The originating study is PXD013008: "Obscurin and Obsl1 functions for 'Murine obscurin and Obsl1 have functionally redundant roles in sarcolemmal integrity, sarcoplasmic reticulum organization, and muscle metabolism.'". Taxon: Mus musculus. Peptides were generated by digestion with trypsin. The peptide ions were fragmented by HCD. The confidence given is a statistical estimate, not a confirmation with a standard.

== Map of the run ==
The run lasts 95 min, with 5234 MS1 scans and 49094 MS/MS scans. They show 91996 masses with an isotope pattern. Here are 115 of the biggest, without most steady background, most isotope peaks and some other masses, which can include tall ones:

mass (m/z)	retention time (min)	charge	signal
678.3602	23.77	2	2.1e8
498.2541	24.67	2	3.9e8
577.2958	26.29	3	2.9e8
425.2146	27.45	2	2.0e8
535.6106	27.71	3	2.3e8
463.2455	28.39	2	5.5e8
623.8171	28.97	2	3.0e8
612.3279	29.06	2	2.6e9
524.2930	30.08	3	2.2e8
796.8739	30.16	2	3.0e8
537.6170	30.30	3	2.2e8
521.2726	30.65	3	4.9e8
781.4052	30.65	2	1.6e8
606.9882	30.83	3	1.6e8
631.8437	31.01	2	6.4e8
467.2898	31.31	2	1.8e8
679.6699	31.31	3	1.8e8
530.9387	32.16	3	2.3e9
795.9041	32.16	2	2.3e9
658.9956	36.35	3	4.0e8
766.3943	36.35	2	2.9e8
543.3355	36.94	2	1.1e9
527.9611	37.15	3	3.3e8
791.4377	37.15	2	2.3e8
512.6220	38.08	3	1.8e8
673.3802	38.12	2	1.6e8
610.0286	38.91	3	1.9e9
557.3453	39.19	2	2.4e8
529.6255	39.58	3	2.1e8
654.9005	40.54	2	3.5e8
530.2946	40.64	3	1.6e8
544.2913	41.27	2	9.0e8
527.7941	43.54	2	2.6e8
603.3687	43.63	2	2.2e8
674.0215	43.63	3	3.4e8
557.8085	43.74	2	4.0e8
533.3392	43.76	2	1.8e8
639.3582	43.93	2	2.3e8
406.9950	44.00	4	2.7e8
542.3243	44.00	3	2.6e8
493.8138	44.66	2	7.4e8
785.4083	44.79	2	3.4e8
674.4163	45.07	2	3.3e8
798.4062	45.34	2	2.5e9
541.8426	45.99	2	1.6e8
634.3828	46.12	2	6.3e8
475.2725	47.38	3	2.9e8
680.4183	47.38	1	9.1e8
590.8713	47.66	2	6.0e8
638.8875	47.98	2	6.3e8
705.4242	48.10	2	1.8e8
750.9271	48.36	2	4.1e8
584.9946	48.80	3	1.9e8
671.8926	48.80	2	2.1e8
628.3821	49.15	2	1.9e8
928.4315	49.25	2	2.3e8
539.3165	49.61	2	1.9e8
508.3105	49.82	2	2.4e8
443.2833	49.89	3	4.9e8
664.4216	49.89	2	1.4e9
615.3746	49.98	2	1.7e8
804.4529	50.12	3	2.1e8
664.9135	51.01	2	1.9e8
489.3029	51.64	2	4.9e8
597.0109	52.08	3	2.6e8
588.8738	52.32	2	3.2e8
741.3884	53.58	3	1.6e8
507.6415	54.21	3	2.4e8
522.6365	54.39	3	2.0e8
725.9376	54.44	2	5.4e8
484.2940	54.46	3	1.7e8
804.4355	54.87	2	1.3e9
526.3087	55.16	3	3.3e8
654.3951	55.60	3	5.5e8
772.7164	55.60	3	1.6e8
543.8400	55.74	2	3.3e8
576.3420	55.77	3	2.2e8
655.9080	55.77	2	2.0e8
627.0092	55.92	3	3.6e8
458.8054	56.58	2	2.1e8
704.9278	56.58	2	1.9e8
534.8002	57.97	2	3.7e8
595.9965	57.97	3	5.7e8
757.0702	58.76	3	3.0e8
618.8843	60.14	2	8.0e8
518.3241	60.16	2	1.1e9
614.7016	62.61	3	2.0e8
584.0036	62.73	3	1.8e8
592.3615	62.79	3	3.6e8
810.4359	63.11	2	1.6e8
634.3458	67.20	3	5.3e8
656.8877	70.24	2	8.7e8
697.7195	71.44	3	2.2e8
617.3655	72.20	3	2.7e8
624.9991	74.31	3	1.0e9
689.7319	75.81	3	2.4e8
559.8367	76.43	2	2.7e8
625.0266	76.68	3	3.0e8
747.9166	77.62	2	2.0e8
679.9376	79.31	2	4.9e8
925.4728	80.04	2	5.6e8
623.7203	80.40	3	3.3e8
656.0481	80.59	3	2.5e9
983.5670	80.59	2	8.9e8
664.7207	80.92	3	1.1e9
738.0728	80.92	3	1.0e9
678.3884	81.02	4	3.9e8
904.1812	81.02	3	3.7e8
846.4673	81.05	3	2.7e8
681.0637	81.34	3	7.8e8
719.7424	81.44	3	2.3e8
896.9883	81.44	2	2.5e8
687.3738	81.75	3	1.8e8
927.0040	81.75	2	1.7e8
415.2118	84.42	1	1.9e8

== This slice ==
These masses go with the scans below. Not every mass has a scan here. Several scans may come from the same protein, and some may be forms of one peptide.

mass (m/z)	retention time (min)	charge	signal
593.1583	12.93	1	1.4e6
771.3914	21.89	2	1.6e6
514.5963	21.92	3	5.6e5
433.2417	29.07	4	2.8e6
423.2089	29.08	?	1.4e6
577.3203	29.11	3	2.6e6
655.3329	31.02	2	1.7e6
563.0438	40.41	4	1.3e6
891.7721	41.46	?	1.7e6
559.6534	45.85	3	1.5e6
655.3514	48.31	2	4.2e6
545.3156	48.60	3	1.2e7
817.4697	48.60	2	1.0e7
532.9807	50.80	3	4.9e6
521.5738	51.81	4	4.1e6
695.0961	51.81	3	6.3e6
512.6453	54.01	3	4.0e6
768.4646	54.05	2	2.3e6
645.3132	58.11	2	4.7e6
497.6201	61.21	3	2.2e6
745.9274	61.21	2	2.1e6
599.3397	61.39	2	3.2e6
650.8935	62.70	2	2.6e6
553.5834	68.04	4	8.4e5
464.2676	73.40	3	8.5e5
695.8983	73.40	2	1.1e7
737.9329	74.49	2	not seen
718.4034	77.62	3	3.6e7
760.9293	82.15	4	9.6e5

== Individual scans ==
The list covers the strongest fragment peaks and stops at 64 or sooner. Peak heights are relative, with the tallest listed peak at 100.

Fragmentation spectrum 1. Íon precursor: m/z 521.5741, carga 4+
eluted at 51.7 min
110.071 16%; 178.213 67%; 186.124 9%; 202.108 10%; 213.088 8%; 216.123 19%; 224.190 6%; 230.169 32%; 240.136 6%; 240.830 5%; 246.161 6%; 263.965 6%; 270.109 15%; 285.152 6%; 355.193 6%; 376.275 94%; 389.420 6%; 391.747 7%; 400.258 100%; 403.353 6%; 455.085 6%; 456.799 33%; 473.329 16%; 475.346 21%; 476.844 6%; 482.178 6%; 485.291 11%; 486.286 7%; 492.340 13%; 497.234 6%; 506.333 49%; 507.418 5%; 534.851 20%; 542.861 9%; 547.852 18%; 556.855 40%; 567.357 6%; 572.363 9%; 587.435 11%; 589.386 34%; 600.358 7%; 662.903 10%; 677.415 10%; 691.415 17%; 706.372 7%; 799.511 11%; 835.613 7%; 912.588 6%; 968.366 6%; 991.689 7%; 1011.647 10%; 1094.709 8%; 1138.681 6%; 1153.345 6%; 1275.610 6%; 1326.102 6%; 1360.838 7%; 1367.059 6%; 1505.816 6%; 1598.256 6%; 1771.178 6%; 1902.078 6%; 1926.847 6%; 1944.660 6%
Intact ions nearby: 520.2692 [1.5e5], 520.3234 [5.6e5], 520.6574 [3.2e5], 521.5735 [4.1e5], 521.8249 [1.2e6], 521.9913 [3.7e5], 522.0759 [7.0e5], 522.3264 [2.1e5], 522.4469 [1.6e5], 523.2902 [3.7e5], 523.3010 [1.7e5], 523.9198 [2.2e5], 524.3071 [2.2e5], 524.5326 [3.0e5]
What each peak is:
ion	m/z
y1	376.275
y2	475.346
y3	589.386
y7(2+)	486.286
b1	587.435
b3	799.511
b3(2+)	400.258
b4	912.588
b4(2+)	456.799
b5	1011.647
b5(2+)	506.333
b6(2+)	556.855
b8(2+)	662.903
b9(2+)	691.415
y3-NH3	572.363
b3-NH3(2+)	391.747
b6-H2O	1094.709
b6-H2O(2+)	547.852
int PD	213.088
int PN(+0.98)G	270.109
int PN(+0.98)GLN	497.234
intact tag	230.169
Call: (+229.16)-K(+229.16)PDIVTPN(+0.98)GLNVK(+229.16) (0.95)
From: Glycogen [starch] synthase, muscle (Gys1, Q9Z1E4)

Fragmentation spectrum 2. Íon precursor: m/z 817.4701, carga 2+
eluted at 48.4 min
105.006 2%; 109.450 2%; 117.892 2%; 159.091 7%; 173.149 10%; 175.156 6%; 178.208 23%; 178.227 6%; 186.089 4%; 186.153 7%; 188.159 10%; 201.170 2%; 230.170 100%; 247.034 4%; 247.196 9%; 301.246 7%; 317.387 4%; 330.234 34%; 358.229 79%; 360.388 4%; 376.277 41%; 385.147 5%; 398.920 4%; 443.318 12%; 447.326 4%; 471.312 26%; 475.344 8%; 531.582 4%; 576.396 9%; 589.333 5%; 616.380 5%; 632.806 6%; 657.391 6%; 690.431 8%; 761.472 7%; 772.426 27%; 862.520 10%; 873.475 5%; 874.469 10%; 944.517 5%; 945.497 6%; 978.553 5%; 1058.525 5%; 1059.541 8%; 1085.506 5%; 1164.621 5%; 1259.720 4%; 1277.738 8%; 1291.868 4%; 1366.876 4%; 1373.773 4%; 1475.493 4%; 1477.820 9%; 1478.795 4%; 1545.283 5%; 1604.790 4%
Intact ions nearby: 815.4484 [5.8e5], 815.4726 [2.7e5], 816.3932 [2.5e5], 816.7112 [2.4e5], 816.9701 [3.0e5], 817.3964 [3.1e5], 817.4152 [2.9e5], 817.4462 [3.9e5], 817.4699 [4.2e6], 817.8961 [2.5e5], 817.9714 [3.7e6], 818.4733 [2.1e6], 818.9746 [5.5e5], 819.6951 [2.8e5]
What each peak is:
ion	m/z
y1	376.277
y2	475.344
y3	576.396
y4	690.431
y5	761.472
y6	862.520
b1	358.229
b2	471.312
b3	657.391
b4	772.426
b5	873.475
b6	944.517
a1	330.234
a2	443.318
int AN	186.089
imm. W	159.091
intact tag	230.170
Call: (+229.16)-QLWDTANTVK(+229.16) (0.99)
From: Glycogen [starch] synthase, muscle (Gys1, Q9Z1E4)

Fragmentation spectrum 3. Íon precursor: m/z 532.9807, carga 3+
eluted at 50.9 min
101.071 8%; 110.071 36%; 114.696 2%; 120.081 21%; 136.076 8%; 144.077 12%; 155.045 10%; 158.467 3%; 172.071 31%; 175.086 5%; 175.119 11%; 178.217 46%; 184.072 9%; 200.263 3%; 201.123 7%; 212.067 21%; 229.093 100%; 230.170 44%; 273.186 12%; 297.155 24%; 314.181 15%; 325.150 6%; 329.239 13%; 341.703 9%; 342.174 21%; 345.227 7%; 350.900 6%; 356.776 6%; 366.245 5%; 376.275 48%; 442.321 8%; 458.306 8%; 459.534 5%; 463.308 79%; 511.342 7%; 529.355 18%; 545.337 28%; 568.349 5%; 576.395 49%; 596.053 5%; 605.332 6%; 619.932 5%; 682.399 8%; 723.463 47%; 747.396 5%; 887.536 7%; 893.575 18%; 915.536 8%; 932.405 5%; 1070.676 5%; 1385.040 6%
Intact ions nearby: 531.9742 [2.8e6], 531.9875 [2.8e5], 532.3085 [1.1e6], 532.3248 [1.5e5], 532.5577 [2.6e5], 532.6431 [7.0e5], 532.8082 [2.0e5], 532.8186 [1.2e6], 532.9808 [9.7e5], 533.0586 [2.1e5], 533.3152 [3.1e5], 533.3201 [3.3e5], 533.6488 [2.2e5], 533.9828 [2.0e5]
What each peak is:
ion	m/z
y1	175.119
y3	345.227
y4	458.306
y5	545.337
y6	682.399
y6(2+)	341.703
b1	329.239
b2	442.321
b3	529.355
b7	915.536
b3-H2O	511.342
a7	887.536
imm. H	110.071
intact tag	230.170
Call: (+229.16)-VISLSGEHSIIGR (0.99)
From: Superoxide dismutase [Cu-Zn] (Sod1, P08228)

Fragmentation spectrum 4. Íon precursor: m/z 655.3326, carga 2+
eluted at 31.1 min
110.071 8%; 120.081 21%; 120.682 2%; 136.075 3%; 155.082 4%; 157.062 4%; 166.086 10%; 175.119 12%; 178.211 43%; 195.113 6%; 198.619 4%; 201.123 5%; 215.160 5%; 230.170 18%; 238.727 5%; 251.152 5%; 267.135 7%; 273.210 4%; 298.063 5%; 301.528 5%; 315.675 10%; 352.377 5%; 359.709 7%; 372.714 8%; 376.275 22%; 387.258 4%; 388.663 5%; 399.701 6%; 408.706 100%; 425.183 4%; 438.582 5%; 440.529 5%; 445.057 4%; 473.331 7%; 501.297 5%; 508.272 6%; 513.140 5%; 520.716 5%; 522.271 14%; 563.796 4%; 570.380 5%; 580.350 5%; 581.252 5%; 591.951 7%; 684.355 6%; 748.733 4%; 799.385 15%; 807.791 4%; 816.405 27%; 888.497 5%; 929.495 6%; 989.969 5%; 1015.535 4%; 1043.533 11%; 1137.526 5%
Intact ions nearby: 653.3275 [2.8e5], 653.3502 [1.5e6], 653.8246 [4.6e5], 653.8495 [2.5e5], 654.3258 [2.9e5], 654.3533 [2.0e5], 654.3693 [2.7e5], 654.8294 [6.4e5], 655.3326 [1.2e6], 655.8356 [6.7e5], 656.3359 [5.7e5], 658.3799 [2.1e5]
What each peak is:
ion	m/z
y1	166.086
y2	267.135
b2	501.297
b5	816.405
b5(2+)	408.706
b6	929.495
b7	1043.533
b7(2+)	522.271
b4-NH3	684.355
b5-NH3	799.385
b5-H2O(2+)	399.701
b8-H2O(2+)	563.796
a7	1015.535
imm. F	120.081
intact tag	230.170
Call: (+229.16)-RDEADINTF (0.98)
From: Cullin-5 (Cul5, Q9D5V5)

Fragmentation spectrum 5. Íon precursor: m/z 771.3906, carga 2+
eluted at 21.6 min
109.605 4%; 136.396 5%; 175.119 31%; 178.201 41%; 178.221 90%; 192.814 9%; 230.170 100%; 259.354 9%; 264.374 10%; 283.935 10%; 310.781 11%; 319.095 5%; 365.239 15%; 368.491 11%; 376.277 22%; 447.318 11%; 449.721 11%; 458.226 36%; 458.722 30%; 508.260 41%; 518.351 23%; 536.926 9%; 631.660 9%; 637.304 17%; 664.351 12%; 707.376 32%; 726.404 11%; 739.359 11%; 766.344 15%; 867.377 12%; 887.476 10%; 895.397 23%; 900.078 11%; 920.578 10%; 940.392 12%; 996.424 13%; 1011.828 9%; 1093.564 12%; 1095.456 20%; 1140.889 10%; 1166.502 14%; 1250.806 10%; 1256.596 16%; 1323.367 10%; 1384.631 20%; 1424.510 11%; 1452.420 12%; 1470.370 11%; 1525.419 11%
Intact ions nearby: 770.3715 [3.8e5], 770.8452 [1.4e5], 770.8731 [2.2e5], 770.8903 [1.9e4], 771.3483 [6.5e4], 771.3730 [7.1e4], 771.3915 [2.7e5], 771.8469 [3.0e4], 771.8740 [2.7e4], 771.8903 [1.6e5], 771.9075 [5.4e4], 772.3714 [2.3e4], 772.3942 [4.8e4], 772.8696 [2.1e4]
What each peak is:
ion	m/z
y1	376.277
y2	447.318
y3	518.351
b2	508.260
b3	637.304
b4	766.344
b5	895.397
b7	1095.456
b8	1166.502
y6-H2O	887.476
a1	365.239
intact tag	230.170
Call: (+229.16)-YDEEEEAAK(+229.16) (0.99)
From: Glycogen [starch] synthase, muscle (Gys1, Q9Z1E4)

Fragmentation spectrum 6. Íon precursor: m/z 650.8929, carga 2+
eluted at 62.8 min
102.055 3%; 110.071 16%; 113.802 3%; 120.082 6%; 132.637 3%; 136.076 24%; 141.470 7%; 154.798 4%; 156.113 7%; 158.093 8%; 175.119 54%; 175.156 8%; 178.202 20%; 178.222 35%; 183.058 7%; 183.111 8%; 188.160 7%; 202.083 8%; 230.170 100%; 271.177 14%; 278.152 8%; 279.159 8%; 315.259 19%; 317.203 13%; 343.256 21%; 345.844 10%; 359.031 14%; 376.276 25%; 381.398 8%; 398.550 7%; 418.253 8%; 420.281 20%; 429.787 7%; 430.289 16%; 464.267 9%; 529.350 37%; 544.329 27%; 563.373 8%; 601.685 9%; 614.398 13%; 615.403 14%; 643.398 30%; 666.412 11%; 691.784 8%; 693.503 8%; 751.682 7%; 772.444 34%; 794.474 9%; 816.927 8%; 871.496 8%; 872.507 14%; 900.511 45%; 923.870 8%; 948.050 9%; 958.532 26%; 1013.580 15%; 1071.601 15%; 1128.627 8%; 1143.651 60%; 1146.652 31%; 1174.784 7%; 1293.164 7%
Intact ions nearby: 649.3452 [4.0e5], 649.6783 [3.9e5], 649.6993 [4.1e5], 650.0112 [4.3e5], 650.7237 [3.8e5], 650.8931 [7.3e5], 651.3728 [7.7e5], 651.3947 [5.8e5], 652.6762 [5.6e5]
What each peak is:
ion	m/z
y1	175.119
y4	529.350
y7	871.496
y8	958.532
b1	343.256
b2	430.289
b3	544.329
b4	643.398
b5	772.444
b6	900.511
b7	1013.580
y1-NH3	158.093
y2-NH3	271.177
a1	315.259
a4	615.403
a6	872.507
imm. E	102.055
intact tag	230.170
Call: (+229.16)-LSNVEQLLR (0.99)
From: Trimeric intracellular cation channel type A (Tmem38a, Q3TMP8)

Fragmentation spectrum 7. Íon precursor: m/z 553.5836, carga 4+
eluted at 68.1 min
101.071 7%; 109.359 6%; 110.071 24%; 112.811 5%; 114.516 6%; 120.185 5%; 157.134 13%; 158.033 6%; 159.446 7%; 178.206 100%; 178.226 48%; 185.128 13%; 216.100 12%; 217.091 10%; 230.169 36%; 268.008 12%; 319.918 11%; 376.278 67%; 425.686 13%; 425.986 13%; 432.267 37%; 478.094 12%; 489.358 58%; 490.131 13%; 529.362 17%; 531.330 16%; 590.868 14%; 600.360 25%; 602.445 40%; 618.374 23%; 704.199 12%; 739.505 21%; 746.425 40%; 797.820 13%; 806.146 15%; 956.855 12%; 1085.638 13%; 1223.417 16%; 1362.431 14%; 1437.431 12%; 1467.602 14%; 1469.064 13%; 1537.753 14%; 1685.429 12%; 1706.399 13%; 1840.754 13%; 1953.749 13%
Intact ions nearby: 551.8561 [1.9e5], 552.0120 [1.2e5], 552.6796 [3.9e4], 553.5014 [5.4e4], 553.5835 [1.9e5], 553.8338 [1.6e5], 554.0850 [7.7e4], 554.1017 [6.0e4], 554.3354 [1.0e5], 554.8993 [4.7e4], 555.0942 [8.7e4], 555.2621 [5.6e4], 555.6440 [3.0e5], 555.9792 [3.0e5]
What each peak is:
ion	m/z
y1	376.278
y2	489.358
y3	602.445
y4	739.505
y8(2+)	590.868
b2	432.267
b3	531.330
b4	618.374
b5	746.425
b4-H2O	600.360
imm. Q	101.071
imm. H	110.071
intact tag	230.169
Call: (+229.16)-TTVSQITAIEAQHLLK(+229.16) (0.99)
From: Glycogen [starch] synthase, muscle (Gys1, Q9Z1E4)

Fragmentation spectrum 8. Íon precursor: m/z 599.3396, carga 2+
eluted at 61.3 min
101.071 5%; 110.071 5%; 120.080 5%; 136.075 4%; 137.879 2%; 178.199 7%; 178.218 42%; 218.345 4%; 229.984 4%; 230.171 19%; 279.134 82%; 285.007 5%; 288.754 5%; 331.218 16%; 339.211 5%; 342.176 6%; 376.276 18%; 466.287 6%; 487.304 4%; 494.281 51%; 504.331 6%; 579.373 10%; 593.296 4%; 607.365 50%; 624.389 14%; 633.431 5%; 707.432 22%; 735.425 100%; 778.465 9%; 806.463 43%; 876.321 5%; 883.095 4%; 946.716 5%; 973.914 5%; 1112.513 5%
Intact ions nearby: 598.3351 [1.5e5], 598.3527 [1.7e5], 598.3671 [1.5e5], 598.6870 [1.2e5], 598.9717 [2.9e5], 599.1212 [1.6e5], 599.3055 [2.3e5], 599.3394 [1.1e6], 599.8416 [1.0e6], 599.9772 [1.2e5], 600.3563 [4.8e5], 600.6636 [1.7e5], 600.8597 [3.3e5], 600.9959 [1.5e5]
What each peak is:
ion	m/z
y2	279.134
b1	331.218
b2	494.281
b3	607.365
b4	735.425
b5	806.463
a2	466.287
a3	579.373
a4	707.432
a5	778.465
imm. Q	101.071
imm. Y	136.075
intact tag	230.171
Call: (+229.16)-TYLQALPY (0.98)
From: NADH dehydrogenase [ubiquinone] iron-sulfur protein 2, mitochondrial (Ndufs2, Q91WD5)

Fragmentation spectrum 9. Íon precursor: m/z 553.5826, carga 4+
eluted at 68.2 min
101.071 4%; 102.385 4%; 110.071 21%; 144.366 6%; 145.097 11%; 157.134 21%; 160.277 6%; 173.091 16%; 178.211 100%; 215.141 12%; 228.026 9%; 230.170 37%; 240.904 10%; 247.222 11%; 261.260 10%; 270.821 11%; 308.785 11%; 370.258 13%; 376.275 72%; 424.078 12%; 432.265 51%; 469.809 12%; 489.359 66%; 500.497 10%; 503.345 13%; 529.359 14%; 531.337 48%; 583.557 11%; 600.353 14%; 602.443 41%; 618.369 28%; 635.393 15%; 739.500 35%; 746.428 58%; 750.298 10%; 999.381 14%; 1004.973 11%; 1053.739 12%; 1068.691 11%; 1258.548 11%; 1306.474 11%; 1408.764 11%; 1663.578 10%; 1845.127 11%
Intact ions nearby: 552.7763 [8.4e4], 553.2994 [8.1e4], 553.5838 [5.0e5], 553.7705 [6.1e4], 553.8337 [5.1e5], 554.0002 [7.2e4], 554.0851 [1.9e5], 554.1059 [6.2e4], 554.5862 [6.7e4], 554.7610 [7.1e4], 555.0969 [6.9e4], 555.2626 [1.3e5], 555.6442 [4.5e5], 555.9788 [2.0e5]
Same precursor as scan 7 and at about the same time. The peaks in common include scan 7's b2, b3, b4, b5, y1, y2, y3 and y4.
What each peak is:
ion	m/z
y1	376.275
y2	489.359
y3	602.443
y4	739.500
y4(2+)	370.258
y6(2+)	469.809
b2	432.265
b3	531.337
b4	618.369
b5	746.428
b4-H2O	600.353
a3	503.345
int TA-CO	145.097
int TA	173.091
int IT	215.141
imm. Q	101.071
imm. H	110.071
intact tag	230.170
Call: (+229.16)-TTVSQITAIEAQHLLK(+229.16) (0.99)
From: Glycogen [starch] synthase, muscle (Gys1, Q9Z1E4)

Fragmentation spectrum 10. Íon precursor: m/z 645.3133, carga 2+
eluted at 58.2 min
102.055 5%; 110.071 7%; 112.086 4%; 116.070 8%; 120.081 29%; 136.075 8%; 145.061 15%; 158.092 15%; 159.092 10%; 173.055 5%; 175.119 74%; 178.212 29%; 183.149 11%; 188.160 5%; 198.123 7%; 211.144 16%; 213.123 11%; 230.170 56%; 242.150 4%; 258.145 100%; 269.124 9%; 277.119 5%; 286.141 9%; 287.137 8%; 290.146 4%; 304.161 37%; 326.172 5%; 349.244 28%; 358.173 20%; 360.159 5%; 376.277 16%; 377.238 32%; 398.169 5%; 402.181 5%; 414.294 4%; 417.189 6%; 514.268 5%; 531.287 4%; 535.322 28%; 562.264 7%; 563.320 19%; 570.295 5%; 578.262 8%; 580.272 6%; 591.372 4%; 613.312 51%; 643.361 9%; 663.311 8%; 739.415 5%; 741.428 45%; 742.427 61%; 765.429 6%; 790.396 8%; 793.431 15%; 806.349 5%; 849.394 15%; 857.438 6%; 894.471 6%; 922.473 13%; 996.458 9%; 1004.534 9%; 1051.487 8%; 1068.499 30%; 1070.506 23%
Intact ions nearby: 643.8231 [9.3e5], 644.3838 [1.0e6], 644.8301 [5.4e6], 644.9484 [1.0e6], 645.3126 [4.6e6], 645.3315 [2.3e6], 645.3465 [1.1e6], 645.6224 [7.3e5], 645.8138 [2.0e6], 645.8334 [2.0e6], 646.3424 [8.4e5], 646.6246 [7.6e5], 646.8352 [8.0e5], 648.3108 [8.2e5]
What each peak is:
ion	m/z
y1	175.119
y2	304.161
y4	580.272
b1	377.238
b2	563.320
y1-NH3	158.092
y2-NH3	287.137
y4-H2O	562.264
y5-CH4SO	663.311
y6-CH4SO	849.394
b5-CH4SO	922.473
a1	349.244
a2	535.322
parent-CH4SO(2+)	613.312
imm. E	102.055
imm. R-NH3	112.086
imm. F	120.081
imm. W	159.092
intact tag	230.170
Call: (+229.16)-FWM(+15.99)FEER (0.99)
From: NADH dehydrogenase [ubiquinone] iron-sulfur protein 2, mitochondrial (Ndufs2, Q91WD5)

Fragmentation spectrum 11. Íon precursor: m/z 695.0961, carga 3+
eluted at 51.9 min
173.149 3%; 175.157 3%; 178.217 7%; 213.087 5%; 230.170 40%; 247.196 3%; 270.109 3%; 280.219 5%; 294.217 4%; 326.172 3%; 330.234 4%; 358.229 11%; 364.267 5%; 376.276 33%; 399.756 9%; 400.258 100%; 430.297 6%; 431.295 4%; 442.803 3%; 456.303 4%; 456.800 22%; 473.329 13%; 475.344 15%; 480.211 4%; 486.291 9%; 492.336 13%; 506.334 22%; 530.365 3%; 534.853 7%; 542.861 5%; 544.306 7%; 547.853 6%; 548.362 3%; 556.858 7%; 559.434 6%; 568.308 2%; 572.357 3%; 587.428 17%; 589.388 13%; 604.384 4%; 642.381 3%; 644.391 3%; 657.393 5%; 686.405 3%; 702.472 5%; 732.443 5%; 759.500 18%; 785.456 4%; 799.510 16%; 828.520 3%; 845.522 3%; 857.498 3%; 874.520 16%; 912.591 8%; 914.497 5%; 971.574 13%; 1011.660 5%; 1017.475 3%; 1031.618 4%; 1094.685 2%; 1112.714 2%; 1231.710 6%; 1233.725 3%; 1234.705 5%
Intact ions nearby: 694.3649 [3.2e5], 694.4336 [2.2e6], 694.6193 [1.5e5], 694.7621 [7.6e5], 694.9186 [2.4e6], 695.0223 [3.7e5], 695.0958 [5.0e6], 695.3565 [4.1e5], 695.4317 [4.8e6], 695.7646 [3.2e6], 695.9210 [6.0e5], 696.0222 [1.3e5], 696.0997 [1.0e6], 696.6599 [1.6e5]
Same neutral mass as scan 1, at another charge and at about the same time. Recurring here: that scan's b4(2+), b5, b5(2+), b6(2+), y1, y2, y3 and y7(2+).
What each peak is:
ion	m/z
y1	376.276
y2	475.344
y3	589.388
y4	702.472
y5	759.500
y6	874.520
y7	971.574
y7(2+)	486.291
b1	587.428
b1(2+)	294.217
b3	799.510
b3(2+)	400.258
b4	912.591
b4(2+)	456.800
b5	1011.660
b5(2+)	506.334
b6	1112.714
b6(2+)	556.858
y3-NH3	572.357
y6-NH3	857.498
b6-H2O(2+)	547.853
a1	559.434
int PD	213.087
int PN(+0.98)G	270.109
int PDI	326.172
intact tag	230.170
Call: (+229.16)-K(+229.16)PDIVTPN(+0.98)GLNVK(+229.16) (0.99)
From: Glycogen [starch] synthase, muscle (Gys1, Q9Z1E4)

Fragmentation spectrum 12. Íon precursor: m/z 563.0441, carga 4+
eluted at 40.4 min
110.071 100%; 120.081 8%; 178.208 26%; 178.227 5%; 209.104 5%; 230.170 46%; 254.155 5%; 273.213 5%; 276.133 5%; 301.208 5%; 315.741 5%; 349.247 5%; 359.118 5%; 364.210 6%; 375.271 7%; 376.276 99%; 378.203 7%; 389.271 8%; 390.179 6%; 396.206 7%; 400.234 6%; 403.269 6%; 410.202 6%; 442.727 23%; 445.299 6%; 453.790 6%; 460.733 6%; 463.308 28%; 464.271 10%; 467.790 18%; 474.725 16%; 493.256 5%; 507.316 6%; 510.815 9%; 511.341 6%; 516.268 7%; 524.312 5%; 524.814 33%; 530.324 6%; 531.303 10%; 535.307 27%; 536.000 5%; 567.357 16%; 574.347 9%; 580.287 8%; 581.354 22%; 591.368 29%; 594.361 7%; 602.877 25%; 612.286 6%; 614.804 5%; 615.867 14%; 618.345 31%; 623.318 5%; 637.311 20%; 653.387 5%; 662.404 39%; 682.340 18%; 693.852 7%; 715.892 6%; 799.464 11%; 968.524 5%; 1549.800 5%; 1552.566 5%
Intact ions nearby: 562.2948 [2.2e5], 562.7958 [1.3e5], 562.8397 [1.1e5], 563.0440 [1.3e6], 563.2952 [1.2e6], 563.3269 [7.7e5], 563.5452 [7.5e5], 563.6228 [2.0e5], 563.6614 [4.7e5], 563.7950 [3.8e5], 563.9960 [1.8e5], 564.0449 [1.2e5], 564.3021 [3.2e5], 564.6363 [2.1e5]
What each peak is:
ion	m/z
y1	376.276
y2	463.308
y3	591.368
y4	662.404
y5	799.464
y5(2+)	400.234
y10(2+)	715.892
b2	464.271
b3	535.307
b4	682.340
b5(2+)	410.202
b6(2+)	474.725
b8(2+)	612.286
y2-H2O	445.299
y11-H2O	1549.800
b4-CH4SO	618.345
a1	349.247
a3	507.316
int HA	209.104
int FQ	276.133
int FQN	390.179
imm. H	110.071
imm. F	120.081
intact tag	230.170
Call: (+229.16)-FSAM(+15.99)HEFQNLHAQSK(+229.16) (0.99)
From: Glycogen [starch] synthase, muscle (Gys1, Q9Z1E4)

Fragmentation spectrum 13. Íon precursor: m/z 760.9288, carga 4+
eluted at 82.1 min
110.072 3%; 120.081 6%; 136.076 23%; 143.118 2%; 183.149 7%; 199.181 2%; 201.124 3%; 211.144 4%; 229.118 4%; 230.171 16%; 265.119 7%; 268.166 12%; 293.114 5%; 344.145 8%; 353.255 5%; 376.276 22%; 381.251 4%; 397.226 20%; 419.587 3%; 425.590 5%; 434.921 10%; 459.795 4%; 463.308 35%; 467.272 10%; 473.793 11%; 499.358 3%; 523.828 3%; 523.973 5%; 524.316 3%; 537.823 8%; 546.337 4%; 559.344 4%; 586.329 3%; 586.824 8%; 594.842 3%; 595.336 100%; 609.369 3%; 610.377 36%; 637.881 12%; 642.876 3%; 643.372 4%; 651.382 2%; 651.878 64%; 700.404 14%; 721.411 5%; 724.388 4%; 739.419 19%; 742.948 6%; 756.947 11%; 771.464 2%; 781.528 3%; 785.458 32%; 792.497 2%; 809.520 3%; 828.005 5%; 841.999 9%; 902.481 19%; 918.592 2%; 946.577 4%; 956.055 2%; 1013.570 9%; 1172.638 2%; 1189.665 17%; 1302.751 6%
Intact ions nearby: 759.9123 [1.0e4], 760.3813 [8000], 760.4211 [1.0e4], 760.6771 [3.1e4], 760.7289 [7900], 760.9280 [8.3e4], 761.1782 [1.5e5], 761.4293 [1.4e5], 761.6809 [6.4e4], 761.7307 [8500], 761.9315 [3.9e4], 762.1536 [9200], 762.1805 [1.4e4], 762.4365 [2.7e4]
What each peak is:
ion	m/z
y1	376.276
y2	463.308
y3	610.377
y4	739.419
y5	902.481
b2	499.358
b6	809.520
b7	946.577
b7(2+)	473.793
b8(2+)	537.823
b9	1189.665
b9(2+)	595.336
b9(3+)	397.226
b10	1302.751
b10(2+)	651.878
b10(3+)	434.921
b11(2+)	700.404
b11(3+)	467.272
b12(2+)	756.947
b13(2+)	785.458
b13(3+)	523.973
b14(2+)	841.999
b16(2+)	956.055
b17(2+)	1013.570
y4-H2O	721.411
b6-NH3	792.497
b9-NH3	1172.638
b9-H2O(2+)	586.329
b9-NH3(2+)	586.824
b10-H2O(2+)	642.876
b10-NH3(2+)	643.372
a6	781.528
int LP-CO	183.149
int DL-CO	201.124
int LP	211.144
int DL	229.118
int YE-CO	265.119
int PLG	268.166
int YE	293.114
int LDD	344.145
int LPLG	381.251
imm. H	110.072
imm. F	120.081
imm. Y	136.076
intact tag	230.171
Call: (+229.16)-IRPGGVHQDLPLGLLDDIYEFSK(+229.16) (0.99)
From: NADH dehydrogenase [ubiquinone] iron-sulfur protein 2, mitochondrial (Ndufs2, Q91WD5)

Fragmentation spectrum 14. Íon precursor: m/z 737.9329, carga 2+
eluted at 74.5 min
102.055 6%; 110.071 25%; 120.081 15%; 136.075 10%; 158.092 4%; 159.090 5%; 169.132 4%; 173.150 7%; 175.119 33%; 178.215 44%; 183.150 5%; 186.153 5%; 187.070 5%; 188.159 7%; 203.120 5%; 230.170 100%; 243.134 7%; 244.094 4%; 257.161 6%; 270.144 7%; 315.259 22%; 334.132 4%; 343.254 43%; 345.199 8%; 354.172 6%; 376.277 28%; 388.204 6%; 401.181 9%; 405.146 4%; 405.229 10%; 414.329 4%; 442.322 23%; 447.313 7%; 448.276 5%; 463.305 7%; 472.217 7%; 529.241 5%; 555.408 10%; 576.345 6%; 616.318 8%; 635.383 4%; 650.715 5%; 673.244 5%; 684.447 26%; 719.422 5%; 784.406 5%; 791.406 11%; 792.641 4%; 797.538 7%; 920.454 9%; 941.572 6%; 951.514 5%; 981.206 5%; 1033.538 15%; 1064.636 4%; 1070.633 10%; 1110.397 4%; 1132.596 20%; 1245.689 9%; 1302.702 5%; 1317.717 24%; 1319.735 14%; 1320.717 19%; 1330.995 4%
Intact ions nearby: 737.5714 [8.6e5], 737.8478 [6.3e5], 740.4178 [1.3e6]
What each peak is:
ion	m/z
y1	175.119
y3	405.229
y7	791.406
y8	920.454
y9	1033.538
y10	1132.596
b1	343.254
b2	442.322
b3	555.408
b4	684.447
b5	797.538
b7	941.572
b8	1070.633
y1-NH3	158.092
y2-NH3	257.161
y3-NH3	388.204
a1	315.259
a2	414.329
int SGEM	405.146
imm. E	102.055
intact tag	230.170
Call: (+229.16)-LVLELSGEMVR (0.90)
From: NADH dehydrogenase [ubiquinone] iron-sulfur protein 2, mitochondrial (Ndufs2, Q91WD5)

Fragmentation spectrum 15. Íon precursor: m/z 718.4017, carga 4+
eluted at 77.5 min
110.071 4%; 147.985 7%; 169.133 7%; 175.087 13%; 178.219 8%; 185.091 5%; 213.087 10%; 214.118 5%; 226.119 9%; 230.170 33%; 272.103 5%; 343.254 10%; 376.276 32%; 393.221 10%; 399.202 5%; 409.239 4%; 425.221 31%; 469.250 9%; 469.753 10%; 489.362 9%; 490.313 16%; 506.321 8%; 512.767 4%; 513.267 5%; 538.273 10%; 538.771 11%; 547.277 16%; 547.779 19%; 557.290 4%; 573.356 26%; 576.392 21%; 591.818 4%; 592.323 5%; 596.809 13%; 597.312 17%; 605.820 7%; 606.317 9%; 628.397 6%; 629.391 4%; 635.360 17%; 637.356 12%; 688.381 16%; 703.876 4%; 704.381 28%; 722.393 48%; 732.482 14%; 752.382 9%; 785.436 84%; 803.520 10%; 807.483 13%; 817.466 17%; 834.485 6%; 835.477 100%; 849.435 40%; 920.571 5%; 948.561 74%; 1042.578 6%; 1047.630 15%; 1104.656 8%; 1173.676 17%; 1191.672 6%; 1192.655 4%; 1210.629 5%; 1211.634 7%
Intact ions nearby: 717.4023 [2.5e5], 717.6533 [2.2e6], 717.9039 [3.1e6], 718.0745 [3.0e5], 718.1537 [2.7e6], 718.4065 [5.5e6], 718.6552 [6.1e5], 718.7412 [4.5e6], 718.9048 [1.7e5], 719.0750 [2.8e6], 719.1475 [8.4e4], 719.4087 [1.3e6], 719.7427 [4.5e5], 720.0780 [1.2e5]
What each peak is:
ion	m/z
y1	376.276
b1	343.254
b2	506.321
b3	635.360
b4	722.393
b5	835.477
b6	948.561
b7	1047.630
b8	1104.656
b4-H2O	704.381
b5-H2O	817.466
b9-H2O	1173.676
a5	807.483
a6	920.571
intact tag	230.170
Call: (+229.16)-LYESLLVGSLPDM(+15.99)N(+0.98)K(+229.16)MLDK(+229.16) (0.85)
From: Glycogen [starch] synthase, muscle (Gys1, Q9Z1E4)

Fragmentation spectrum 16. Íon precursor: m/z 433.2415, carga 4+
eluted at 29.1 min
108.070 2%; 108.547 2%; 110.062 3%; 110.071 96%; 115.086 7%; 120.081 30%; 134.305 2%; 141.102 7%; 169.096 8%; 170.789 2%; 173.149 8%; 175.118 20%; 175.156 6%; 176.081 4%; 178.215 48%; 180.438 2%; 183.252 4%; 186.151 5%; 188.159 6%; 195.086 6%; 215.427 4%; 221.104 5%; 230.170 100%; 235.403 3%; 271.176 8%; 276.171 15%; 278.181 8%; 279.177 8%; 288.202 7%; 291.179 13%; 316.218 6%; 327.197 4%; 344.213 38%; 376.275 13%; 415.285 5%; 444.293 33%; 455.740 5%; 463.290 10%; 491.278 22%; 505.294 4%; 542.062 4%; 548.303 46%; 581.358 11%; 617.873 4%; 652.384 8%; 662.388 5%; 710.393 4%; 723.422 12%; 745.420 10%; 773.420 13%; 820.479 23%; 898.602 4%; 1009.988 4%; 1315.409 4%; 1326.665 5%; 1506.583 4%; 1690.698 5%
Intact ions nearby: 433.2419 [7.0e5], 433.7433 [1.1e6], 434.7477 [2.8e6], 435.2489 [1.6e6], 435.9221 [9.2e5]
What each peak is:
ion	m/z
y1	175.118
y2	288.202
y4	444.293
y5	581.358
y5(2+)	291.179
y6	652.384
y7	723.422
y8	820.479
b1	344.213
b2	491.278
b3	548.303
b5	773.420
b6(2+)	455.740
y2-NH3	271.176
b11-NH3	1326.665
a1	316.218
a2	463.290
a5	745.420
int PA-CO	141.102
int PA	169.096
int HG	195.086
imm. H	110.071
imm. F	120.081
intact tag	230.170
Call: (+229.16)-NFGPQHPAAHGVLR (0.99)
From: NADH dehydrogenase [ubiquinone] iron-sulfur protein 2, mitochondrial (Ndufs2, Q91WD5)

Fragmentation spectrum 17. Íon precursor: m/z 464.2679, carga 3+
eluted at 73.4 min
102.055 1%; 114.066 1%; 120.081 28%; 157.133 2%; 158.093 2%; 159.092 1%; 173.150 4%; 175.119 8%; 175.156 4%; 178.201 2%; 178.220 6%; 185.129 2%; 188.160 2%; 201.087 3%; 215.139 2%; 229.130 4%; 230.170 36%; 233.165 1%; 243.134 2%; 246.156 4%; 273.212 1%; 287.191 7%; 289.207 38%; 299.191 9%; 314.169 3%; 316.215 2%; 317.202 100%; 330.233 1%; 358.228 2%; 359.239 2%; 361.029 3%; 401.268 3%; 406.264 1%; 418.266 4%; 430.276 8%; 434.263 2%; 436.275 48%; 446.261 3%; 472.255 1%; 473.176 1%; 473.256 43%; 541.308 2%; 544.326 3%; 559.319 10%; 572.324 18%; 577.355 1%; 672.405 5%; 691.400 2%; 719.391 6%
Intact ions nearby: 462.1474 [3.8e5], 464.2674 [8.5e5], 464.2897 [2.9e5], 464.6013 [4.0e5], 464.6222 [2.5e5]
What each peak is:
ion	m/z
y1	175.119
y2	246.156
y3	359.239
y4	430.276
y5	559.319
y6	672.405
b1	287.191
b2	358.228
b3	473.256
b4	572.324
b5	719.391
y1-NH3	158.093
y2-NH3	229.130
y5-H2O	541.308
a2	330.233
a4	544.326
a5	691.400
int LEA	314.169
imm. E	102.055
imm. F	120.081
intact tag	230.170
Call: (+229.16)-GADVFLEALAR (0.99)
From: Glycogen [starch] synthase, muscle (Gys1, Q9Z1E4)

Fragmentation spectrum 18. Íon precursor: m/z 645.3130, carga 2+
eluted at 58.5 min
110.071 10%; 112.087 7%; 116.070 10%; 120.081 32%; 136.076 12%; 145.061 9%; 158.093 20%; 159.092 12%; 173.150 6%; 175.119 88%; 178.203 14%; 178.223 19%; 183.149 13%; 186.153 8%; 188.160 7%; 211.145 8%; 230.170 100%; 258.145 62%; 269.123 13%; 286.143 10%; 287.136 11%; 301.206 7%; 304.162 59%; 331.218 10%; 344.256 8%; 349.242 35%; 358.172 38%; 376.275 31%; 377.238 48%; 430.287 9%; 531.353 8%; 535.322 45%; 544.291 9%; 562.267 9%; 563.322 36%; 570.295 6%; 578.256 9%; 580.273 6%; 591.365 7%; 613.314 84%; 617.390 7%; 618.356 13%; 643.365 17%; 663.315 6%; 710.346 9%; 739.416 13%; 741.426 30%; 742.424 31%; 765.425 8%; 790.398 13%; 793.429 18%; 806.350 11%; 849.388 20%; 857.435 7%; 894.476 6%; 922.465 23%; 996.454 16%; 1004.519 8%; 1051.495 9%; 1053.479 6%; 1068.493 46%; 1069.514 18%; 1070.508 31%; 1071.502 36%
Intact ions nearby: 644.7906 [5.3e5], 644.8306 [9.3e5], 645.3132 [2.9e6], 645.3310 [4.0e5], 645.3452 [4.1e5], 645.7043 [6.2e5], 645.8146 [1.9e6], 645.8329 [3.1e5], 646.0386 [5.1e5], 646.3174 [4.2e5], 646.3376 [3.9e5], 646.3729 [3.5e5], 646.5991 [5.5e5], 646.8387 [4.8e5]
The same precursor as scan 10 and at about the same time. The peaks in common include scan 10's b1, b2, y1, y2 and y4.
What each peak is:
ion	m/z
y1	175.119
y2	304.162
y4	580.273
b1	377.238
b2	563.322
b3	710.346
b4	857.435
y1-NH3	158.093
y2-NH3	287.136
y4-H2O	562.267
y5-CH4SO	663.315
y6-CH4SO	849.388
b4-CH4SO	793.429
b5-CH4SO	922.465
a1	349.242
a2	535.322
parent-CH4SO(2+)	613.314
imm. R-NH3	112.087
imm. F	120.081
imm. W	159.092
intact tag	230.170
Call: (+229.16)-FWM(+15.99)FEER (0.99)
From: NADH dehydrogenase [ubiquinone] iron-sulfur protein 2, mitochondrial (Ndufs2, Q91WD5)

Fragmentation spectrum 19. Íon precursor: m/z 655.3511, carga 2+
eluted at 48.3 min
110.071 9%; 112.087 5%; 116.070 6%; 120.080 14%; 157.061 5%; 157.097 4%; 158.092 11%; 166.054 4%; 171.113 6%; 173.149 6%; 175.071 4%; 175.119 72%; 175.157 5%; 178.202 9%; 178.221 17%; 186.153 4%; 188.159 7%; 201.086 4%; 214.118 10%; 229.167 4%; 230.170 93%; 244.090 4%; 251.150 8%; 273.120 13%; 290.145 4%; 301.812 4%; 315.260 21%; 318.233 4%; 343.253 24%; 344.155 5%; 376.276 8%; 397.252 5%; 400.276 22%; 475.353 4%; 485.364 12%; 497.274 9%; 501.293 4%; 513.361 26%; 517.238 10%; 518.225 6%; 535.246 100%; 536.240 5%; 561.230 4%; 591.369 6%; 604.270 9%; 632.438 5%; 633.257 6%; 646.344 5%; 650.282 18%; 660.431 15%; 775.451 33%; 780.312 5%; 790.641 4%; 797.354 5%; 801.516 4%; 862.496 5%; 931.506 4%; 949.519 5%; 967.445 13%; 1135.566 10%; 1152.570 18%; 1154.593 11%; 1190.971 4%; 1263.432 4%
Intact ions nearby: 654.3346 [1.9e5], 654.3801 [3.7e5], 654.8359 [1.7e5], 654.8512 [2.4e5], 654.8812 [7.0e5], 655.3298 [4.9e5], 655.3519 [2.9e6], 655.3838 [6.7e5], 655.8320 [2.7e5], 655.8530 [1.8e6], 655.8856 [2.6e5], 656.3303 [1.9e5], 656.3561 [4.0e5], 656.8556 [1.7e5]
What each peak is:
ion	m/z
y1	175.119
y2	290.145
y5	535.246
y6	650.282
y7	797.354
y9	967.445
b1	343.253
b2	400.276
b3	513.361
b4	660.431
b5	775.451
b6	862.496
b7	949.519
b9	1135.566
y1-NH3	158.092
y2-NH3	273.120
y3-NH3	344.155
y5-H2O	517.238
y5-NH3	518.225
y6-NH3	633.257
y7-NH3	780.312
b7-H2O	931.506
a1	315.260
a3	485.364
a4	632.438
parent-H2O(2+)	646.344
int SS-H2O	157.061
int GL	171.113
int SS	175.071
imm. R-NH3	112.087
imm. F	120.080
intact tag	230.170
Call: (+229.16)-IGLFN(+0.98)SSADR (0.99)
From: Glycogen [starch] synthase, muscle (Gys1, Q9Z1E4)

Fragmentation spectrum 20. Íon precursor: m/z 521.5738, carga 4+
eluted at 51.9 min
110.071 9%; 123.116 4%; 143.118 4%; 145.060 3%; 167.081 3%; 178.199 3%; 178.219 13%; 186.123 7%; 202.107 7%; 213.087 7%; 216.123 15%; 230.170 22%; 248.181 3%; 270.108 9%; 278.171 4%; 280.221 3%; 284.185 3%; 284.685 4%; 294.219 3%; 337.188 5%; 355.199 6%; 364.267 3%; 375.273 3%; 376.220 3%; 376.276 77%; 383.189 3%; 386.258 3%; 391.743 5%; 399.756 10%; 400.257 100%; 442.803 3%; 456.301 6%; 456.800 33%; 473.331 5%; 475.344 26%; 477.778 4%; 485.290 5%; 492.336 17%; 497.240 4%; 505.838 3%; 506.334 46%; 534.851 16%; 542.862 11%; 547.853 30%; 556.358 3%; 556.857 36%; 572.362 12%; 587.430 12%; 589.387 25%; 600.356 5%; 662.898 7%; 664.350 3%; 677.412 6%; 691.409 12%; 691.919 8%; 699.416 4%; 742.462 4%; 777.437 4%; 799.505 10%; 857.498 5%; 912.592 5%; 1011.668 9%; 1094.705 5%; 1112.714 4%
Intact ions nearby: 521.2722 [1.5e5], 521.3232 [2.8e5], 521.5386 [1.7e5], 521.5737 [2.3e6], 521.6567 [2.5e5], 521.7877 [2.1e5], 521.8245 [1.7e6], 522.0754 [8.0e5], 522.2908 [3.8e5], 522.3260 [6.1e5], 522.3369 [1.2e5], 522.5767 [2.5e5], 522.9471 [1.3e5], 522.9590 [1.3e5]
Same neutral mass as scan 11, in a different charge state and at about the same time. The peaks in common include that scan's b4(2+), b5, b5(2+), b6, b6(2+), y1, y2 and y3.
What each peak is:
ion	m/z
y1	376.276
y2	475.344
y3	589.387
b1	587.430
b1(2+)	294.219
b3	799.505
b3(2+)	400.257
b4	912.592
b4(2+)	456.800
b5	1011.668
b5(2+)	506.334
b6	1112.714
b6(2+)	556.857
b8(2+)	662.898
b9(2+)	691.409
y3-NH3	572.362
y5-NH3	742.462
y6-NH3	857.498
y7-NH3(2+)	477.778
b3-NH3(2+)	391.743
b6-H2O	1094.705
b6-H2O(2+)	547.853
int PD	213.087
int PN(+0.98)G	270.108
intact tag	230.170
Call: (+229.16)-K(+229.16)PDIVTPN(+0.98)GLNVK(+229.16) (0.95)
From: Glycogen [starch] synthase, muscle (Gys1, Q9Z1E4)

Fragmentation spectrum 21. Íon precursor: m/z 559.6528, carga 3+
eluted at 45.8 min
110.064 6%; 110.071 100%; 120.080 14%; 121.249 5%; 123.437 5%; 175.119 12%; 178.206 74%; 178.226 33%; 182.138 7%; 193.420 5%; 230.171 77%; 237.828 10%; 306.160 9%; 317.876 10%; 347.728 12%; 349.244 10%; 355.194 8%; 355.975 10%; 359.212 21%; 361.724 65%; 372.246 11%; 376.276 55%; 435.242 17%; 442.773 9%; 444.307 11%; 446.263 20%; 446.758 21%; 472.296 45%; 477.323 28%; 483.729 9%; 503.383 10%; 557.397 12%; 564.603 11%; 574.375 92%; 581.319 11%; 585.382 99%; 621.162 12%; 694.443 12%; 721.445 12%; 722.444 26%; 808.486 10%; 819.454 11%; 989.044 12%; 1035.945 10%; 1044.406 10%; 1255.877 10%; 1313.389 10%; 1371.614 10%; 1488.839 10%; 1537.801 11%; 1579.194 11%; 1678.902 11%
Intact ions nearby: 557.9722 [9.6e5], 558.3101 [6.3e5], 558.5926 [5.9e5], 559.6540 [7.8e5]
What each peak is:
ion	m/z
y1	376.276
y2	477.323
y3	574.375
y4	721.445
b1	359.212
b2	472.296
b3	585.382
b4	722.444
b4(2+)	361.724
b5(2+)	435.242
a2	444.307
a4	694.443
imm. H	110.071
imm. F	120.080
intact tag	230.171
Call: (+229.16)-EILHM(+15.99)SFPTK(+229.16) (0.99)
From: Trimeric intracellular cation channel type A (Tmem38a, Q3TMP8)

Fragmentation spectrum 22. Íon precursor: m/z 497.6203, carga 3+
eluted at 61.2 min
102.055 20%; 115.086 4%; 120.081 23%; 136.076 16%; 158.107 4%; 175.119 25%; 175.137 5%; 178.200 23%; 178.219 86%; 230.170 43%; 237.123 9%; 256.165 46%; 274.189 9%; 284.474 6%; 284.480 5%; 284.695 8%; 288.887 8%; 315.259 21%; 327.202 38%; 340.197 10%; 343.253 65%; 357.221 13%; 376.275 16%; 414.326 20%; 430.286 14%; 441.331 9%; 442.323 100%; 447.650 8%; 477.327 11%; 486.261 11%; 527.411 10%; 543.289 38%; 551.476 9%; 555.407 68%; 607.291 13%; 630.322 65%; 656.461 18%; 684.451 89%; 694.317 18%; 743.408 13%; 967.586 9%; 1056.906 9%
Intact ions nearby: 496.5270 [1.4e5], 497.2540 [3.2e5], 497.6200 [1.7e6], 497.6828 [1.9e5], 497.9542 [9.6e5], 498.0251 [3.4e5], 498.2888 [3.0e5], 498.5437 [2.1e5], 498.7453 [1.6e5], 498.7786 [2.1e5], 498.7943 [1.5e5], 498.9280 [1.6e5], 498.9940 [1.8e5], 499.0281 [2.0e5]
Compared with scan 14, the neutral mass is about 15.99 Da heavier. The peaks in common include scan 14's b1, b2, b3, b4 and y1.
What each peak is:
ion	m/z
y1	175.119
y2	274.189
y5	607.291
y6	694.317
b1	343.253
b2	442.323
b3	555.407
b4	684.451
y5-CH4SO	543.289
y6-CH4SO	630.322
y7-CH4SO	743.408
a1	315.259
a2	414.326
a3	527.411
imm. E	102.055
intact tag	230.170
Call: (+229.16)-LVLELSGEM(+15.99)VR (0.99)
From: NADH dehydrogenase [ubiquinone] iron-sulfur protein 2, mitochondrial (Ndufs2, Q91WD5)

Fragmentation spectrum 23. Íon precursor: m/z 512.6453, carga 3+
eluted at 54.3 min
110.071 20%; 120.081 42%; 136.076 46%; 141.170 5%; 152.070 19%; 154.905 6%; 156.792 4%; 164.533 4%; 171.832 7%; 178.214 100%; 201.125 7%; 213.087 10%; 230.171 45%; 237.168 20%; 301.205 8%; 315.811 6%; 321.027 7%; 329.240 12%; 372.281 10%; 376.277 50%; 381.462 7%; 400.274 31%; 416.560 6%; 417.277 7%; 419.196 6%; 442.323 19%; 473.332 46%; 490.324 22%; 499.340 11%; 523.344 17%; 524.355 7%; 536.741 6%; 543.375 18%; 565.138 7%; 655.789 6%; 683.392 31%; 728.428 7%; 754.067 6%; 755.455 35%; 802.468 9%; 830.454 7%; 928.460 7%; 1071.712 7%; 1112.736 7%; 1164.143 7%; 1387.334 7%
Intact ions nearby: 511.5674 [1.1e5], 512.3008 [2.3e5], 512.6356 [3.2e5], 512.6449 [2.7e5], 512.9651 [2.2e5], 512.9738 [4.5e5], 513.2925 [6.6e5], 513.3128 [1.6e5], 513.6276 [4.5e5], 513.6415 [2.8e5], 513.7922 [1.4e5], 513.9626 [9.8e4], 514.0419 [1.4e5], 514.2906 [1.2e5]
What each peak is:
ion	m/z
y1	376.277
y2	523.344
b1	301.205
b2	400.274
b3	499.340
b5	728.428
a2	372.281
imm. F	120.081
intact tag	230.171
Call: (+229.16)-AVVNDATIFK(+229.16) (0.98)
From: Cullin-5 (Cul5, Q9D5V5)

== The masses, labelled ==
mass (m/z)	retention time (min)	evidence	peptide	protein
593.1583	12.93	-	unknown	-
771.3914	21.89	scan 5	(+229.16)-YDEEEEAAK(+229.16)	Gys1
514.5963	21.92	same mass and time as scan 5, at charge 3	(+229.16)-YDEEEEAAK(+229.16)	Gys1
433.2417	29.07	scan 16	(+229.16)-NFGPQHPAAHGVLR	Ndufs2
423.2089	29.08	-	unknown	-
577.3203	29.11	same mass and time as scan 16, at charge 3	(+229.16)-NFGPQHPAAHGVLR	Ndufs2
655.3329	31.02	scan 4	(+229.16)-RDEADINTF	Cul5
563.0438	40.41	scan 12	(+229.16)-FSAM(+15.99)HEFQNLHAQSK(+229.16)	Gys1
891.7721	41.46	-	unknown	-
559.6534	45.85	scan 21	(+229.16)-EILHM(+15.99)SFPTK(+229.16)	Tmem38a
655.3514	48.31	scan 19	(+229.16)-IGLFN(+0.98)SSADR	Gys1
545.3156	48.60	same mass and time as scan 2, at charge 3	(+229.16)-QLWDTANTVK(+229.16)	Gys1
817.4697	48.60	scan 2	(+229.16)-QLWDTANTVK(+229.16)	Gys1
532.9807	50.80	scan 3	(+229.16)-VISLSGEHSIIGR	Sod1
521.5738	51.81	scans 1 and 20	(+229.16)-K(+229.16)PDIVTPN(+0.98)GLNVK(+229.16)	Gys1
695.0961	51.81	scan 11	(+229.16)-K(+229.16)PDIVTPN(+0.98)GLNVK(+229.16)	Gys1
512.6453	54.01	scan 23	(+229.16)-AVVNDATIFK(+229.16)	Cul5
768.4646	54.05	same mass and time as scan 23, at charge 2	(+229.16)-AVVNDATIFK(+229.16)	Cul5
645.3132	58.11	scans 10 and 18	(+229.16)-FWM(+15.99)FEER	Ndufs2
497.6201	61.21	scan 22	(+229.16)-LVLELSGEM(+15.99)VR	Ndufs2
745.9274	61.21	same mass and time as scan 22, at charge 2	(+229.16)-LVLELSGEM(+15.99)VR	Ndufs2
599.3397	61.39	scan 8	(+229.16)-TYLQALPY	Ndufs2
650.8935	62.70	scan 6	(+229.16)-LSNVEQLLR	Tmem38a
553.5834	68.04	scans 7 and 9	(+229.16)-TTVSQITAIEAQHLLK(+229.16)	Gys1
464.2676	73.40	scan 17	(+229.16)-GADVFLEALAR	Gys1
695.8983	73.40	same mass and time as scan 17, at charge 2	(+229.16)-GADVFLEALAR	Gys1
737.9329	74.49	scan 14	(+229.16)-LVLELSGEMVR	Ndufs2
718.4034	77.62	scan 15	(+229.16)-LYESLLVGSLPDM(+15.99)N(+0.98)K(+229.16)MLDK(+229.16)	Gys1
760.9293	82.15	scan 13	(+229.16)-IRPGGVHQDLPLGLLDDIYEFSK(+229.16)	Ndufs2

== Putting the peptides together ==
- Scans 1, 2, 5, 7, 9, 11, 12, 15, 17, 19 and 20: 8 peptides of Glycogen [starch] synthase, muscle (Gys1, Q9Z1E4). These scans cover residues 256-271, 273-285, 287-301, 338-348, 388-397, 404-422, 463-472 and 675-683 of its 738 residues.
- Scans 4 and 23: 2 peptides of Cullin-5 (Cul5, Q9D5V5). These scans cover residues 375-384 and 768-776 of its 780 residues.
- Scans 6 and 21: 2 peptides of Trimeric intracellular cation channel type A (Tmem38a, Q3TMP8). These scans cover residues 162-170 and 179-188 of its 298 residues.
- Scans 8, 10, 13, 14, 16, 18 and 22: 5 peptides of NADH dehydrogenase [ubiquinone] iron-sulfur protein 2, mitochondrial (Ndufs2, Q91WD5). These scans cover residues 83-107, 128-135, 201-207 and 227-249 of its 463 residues.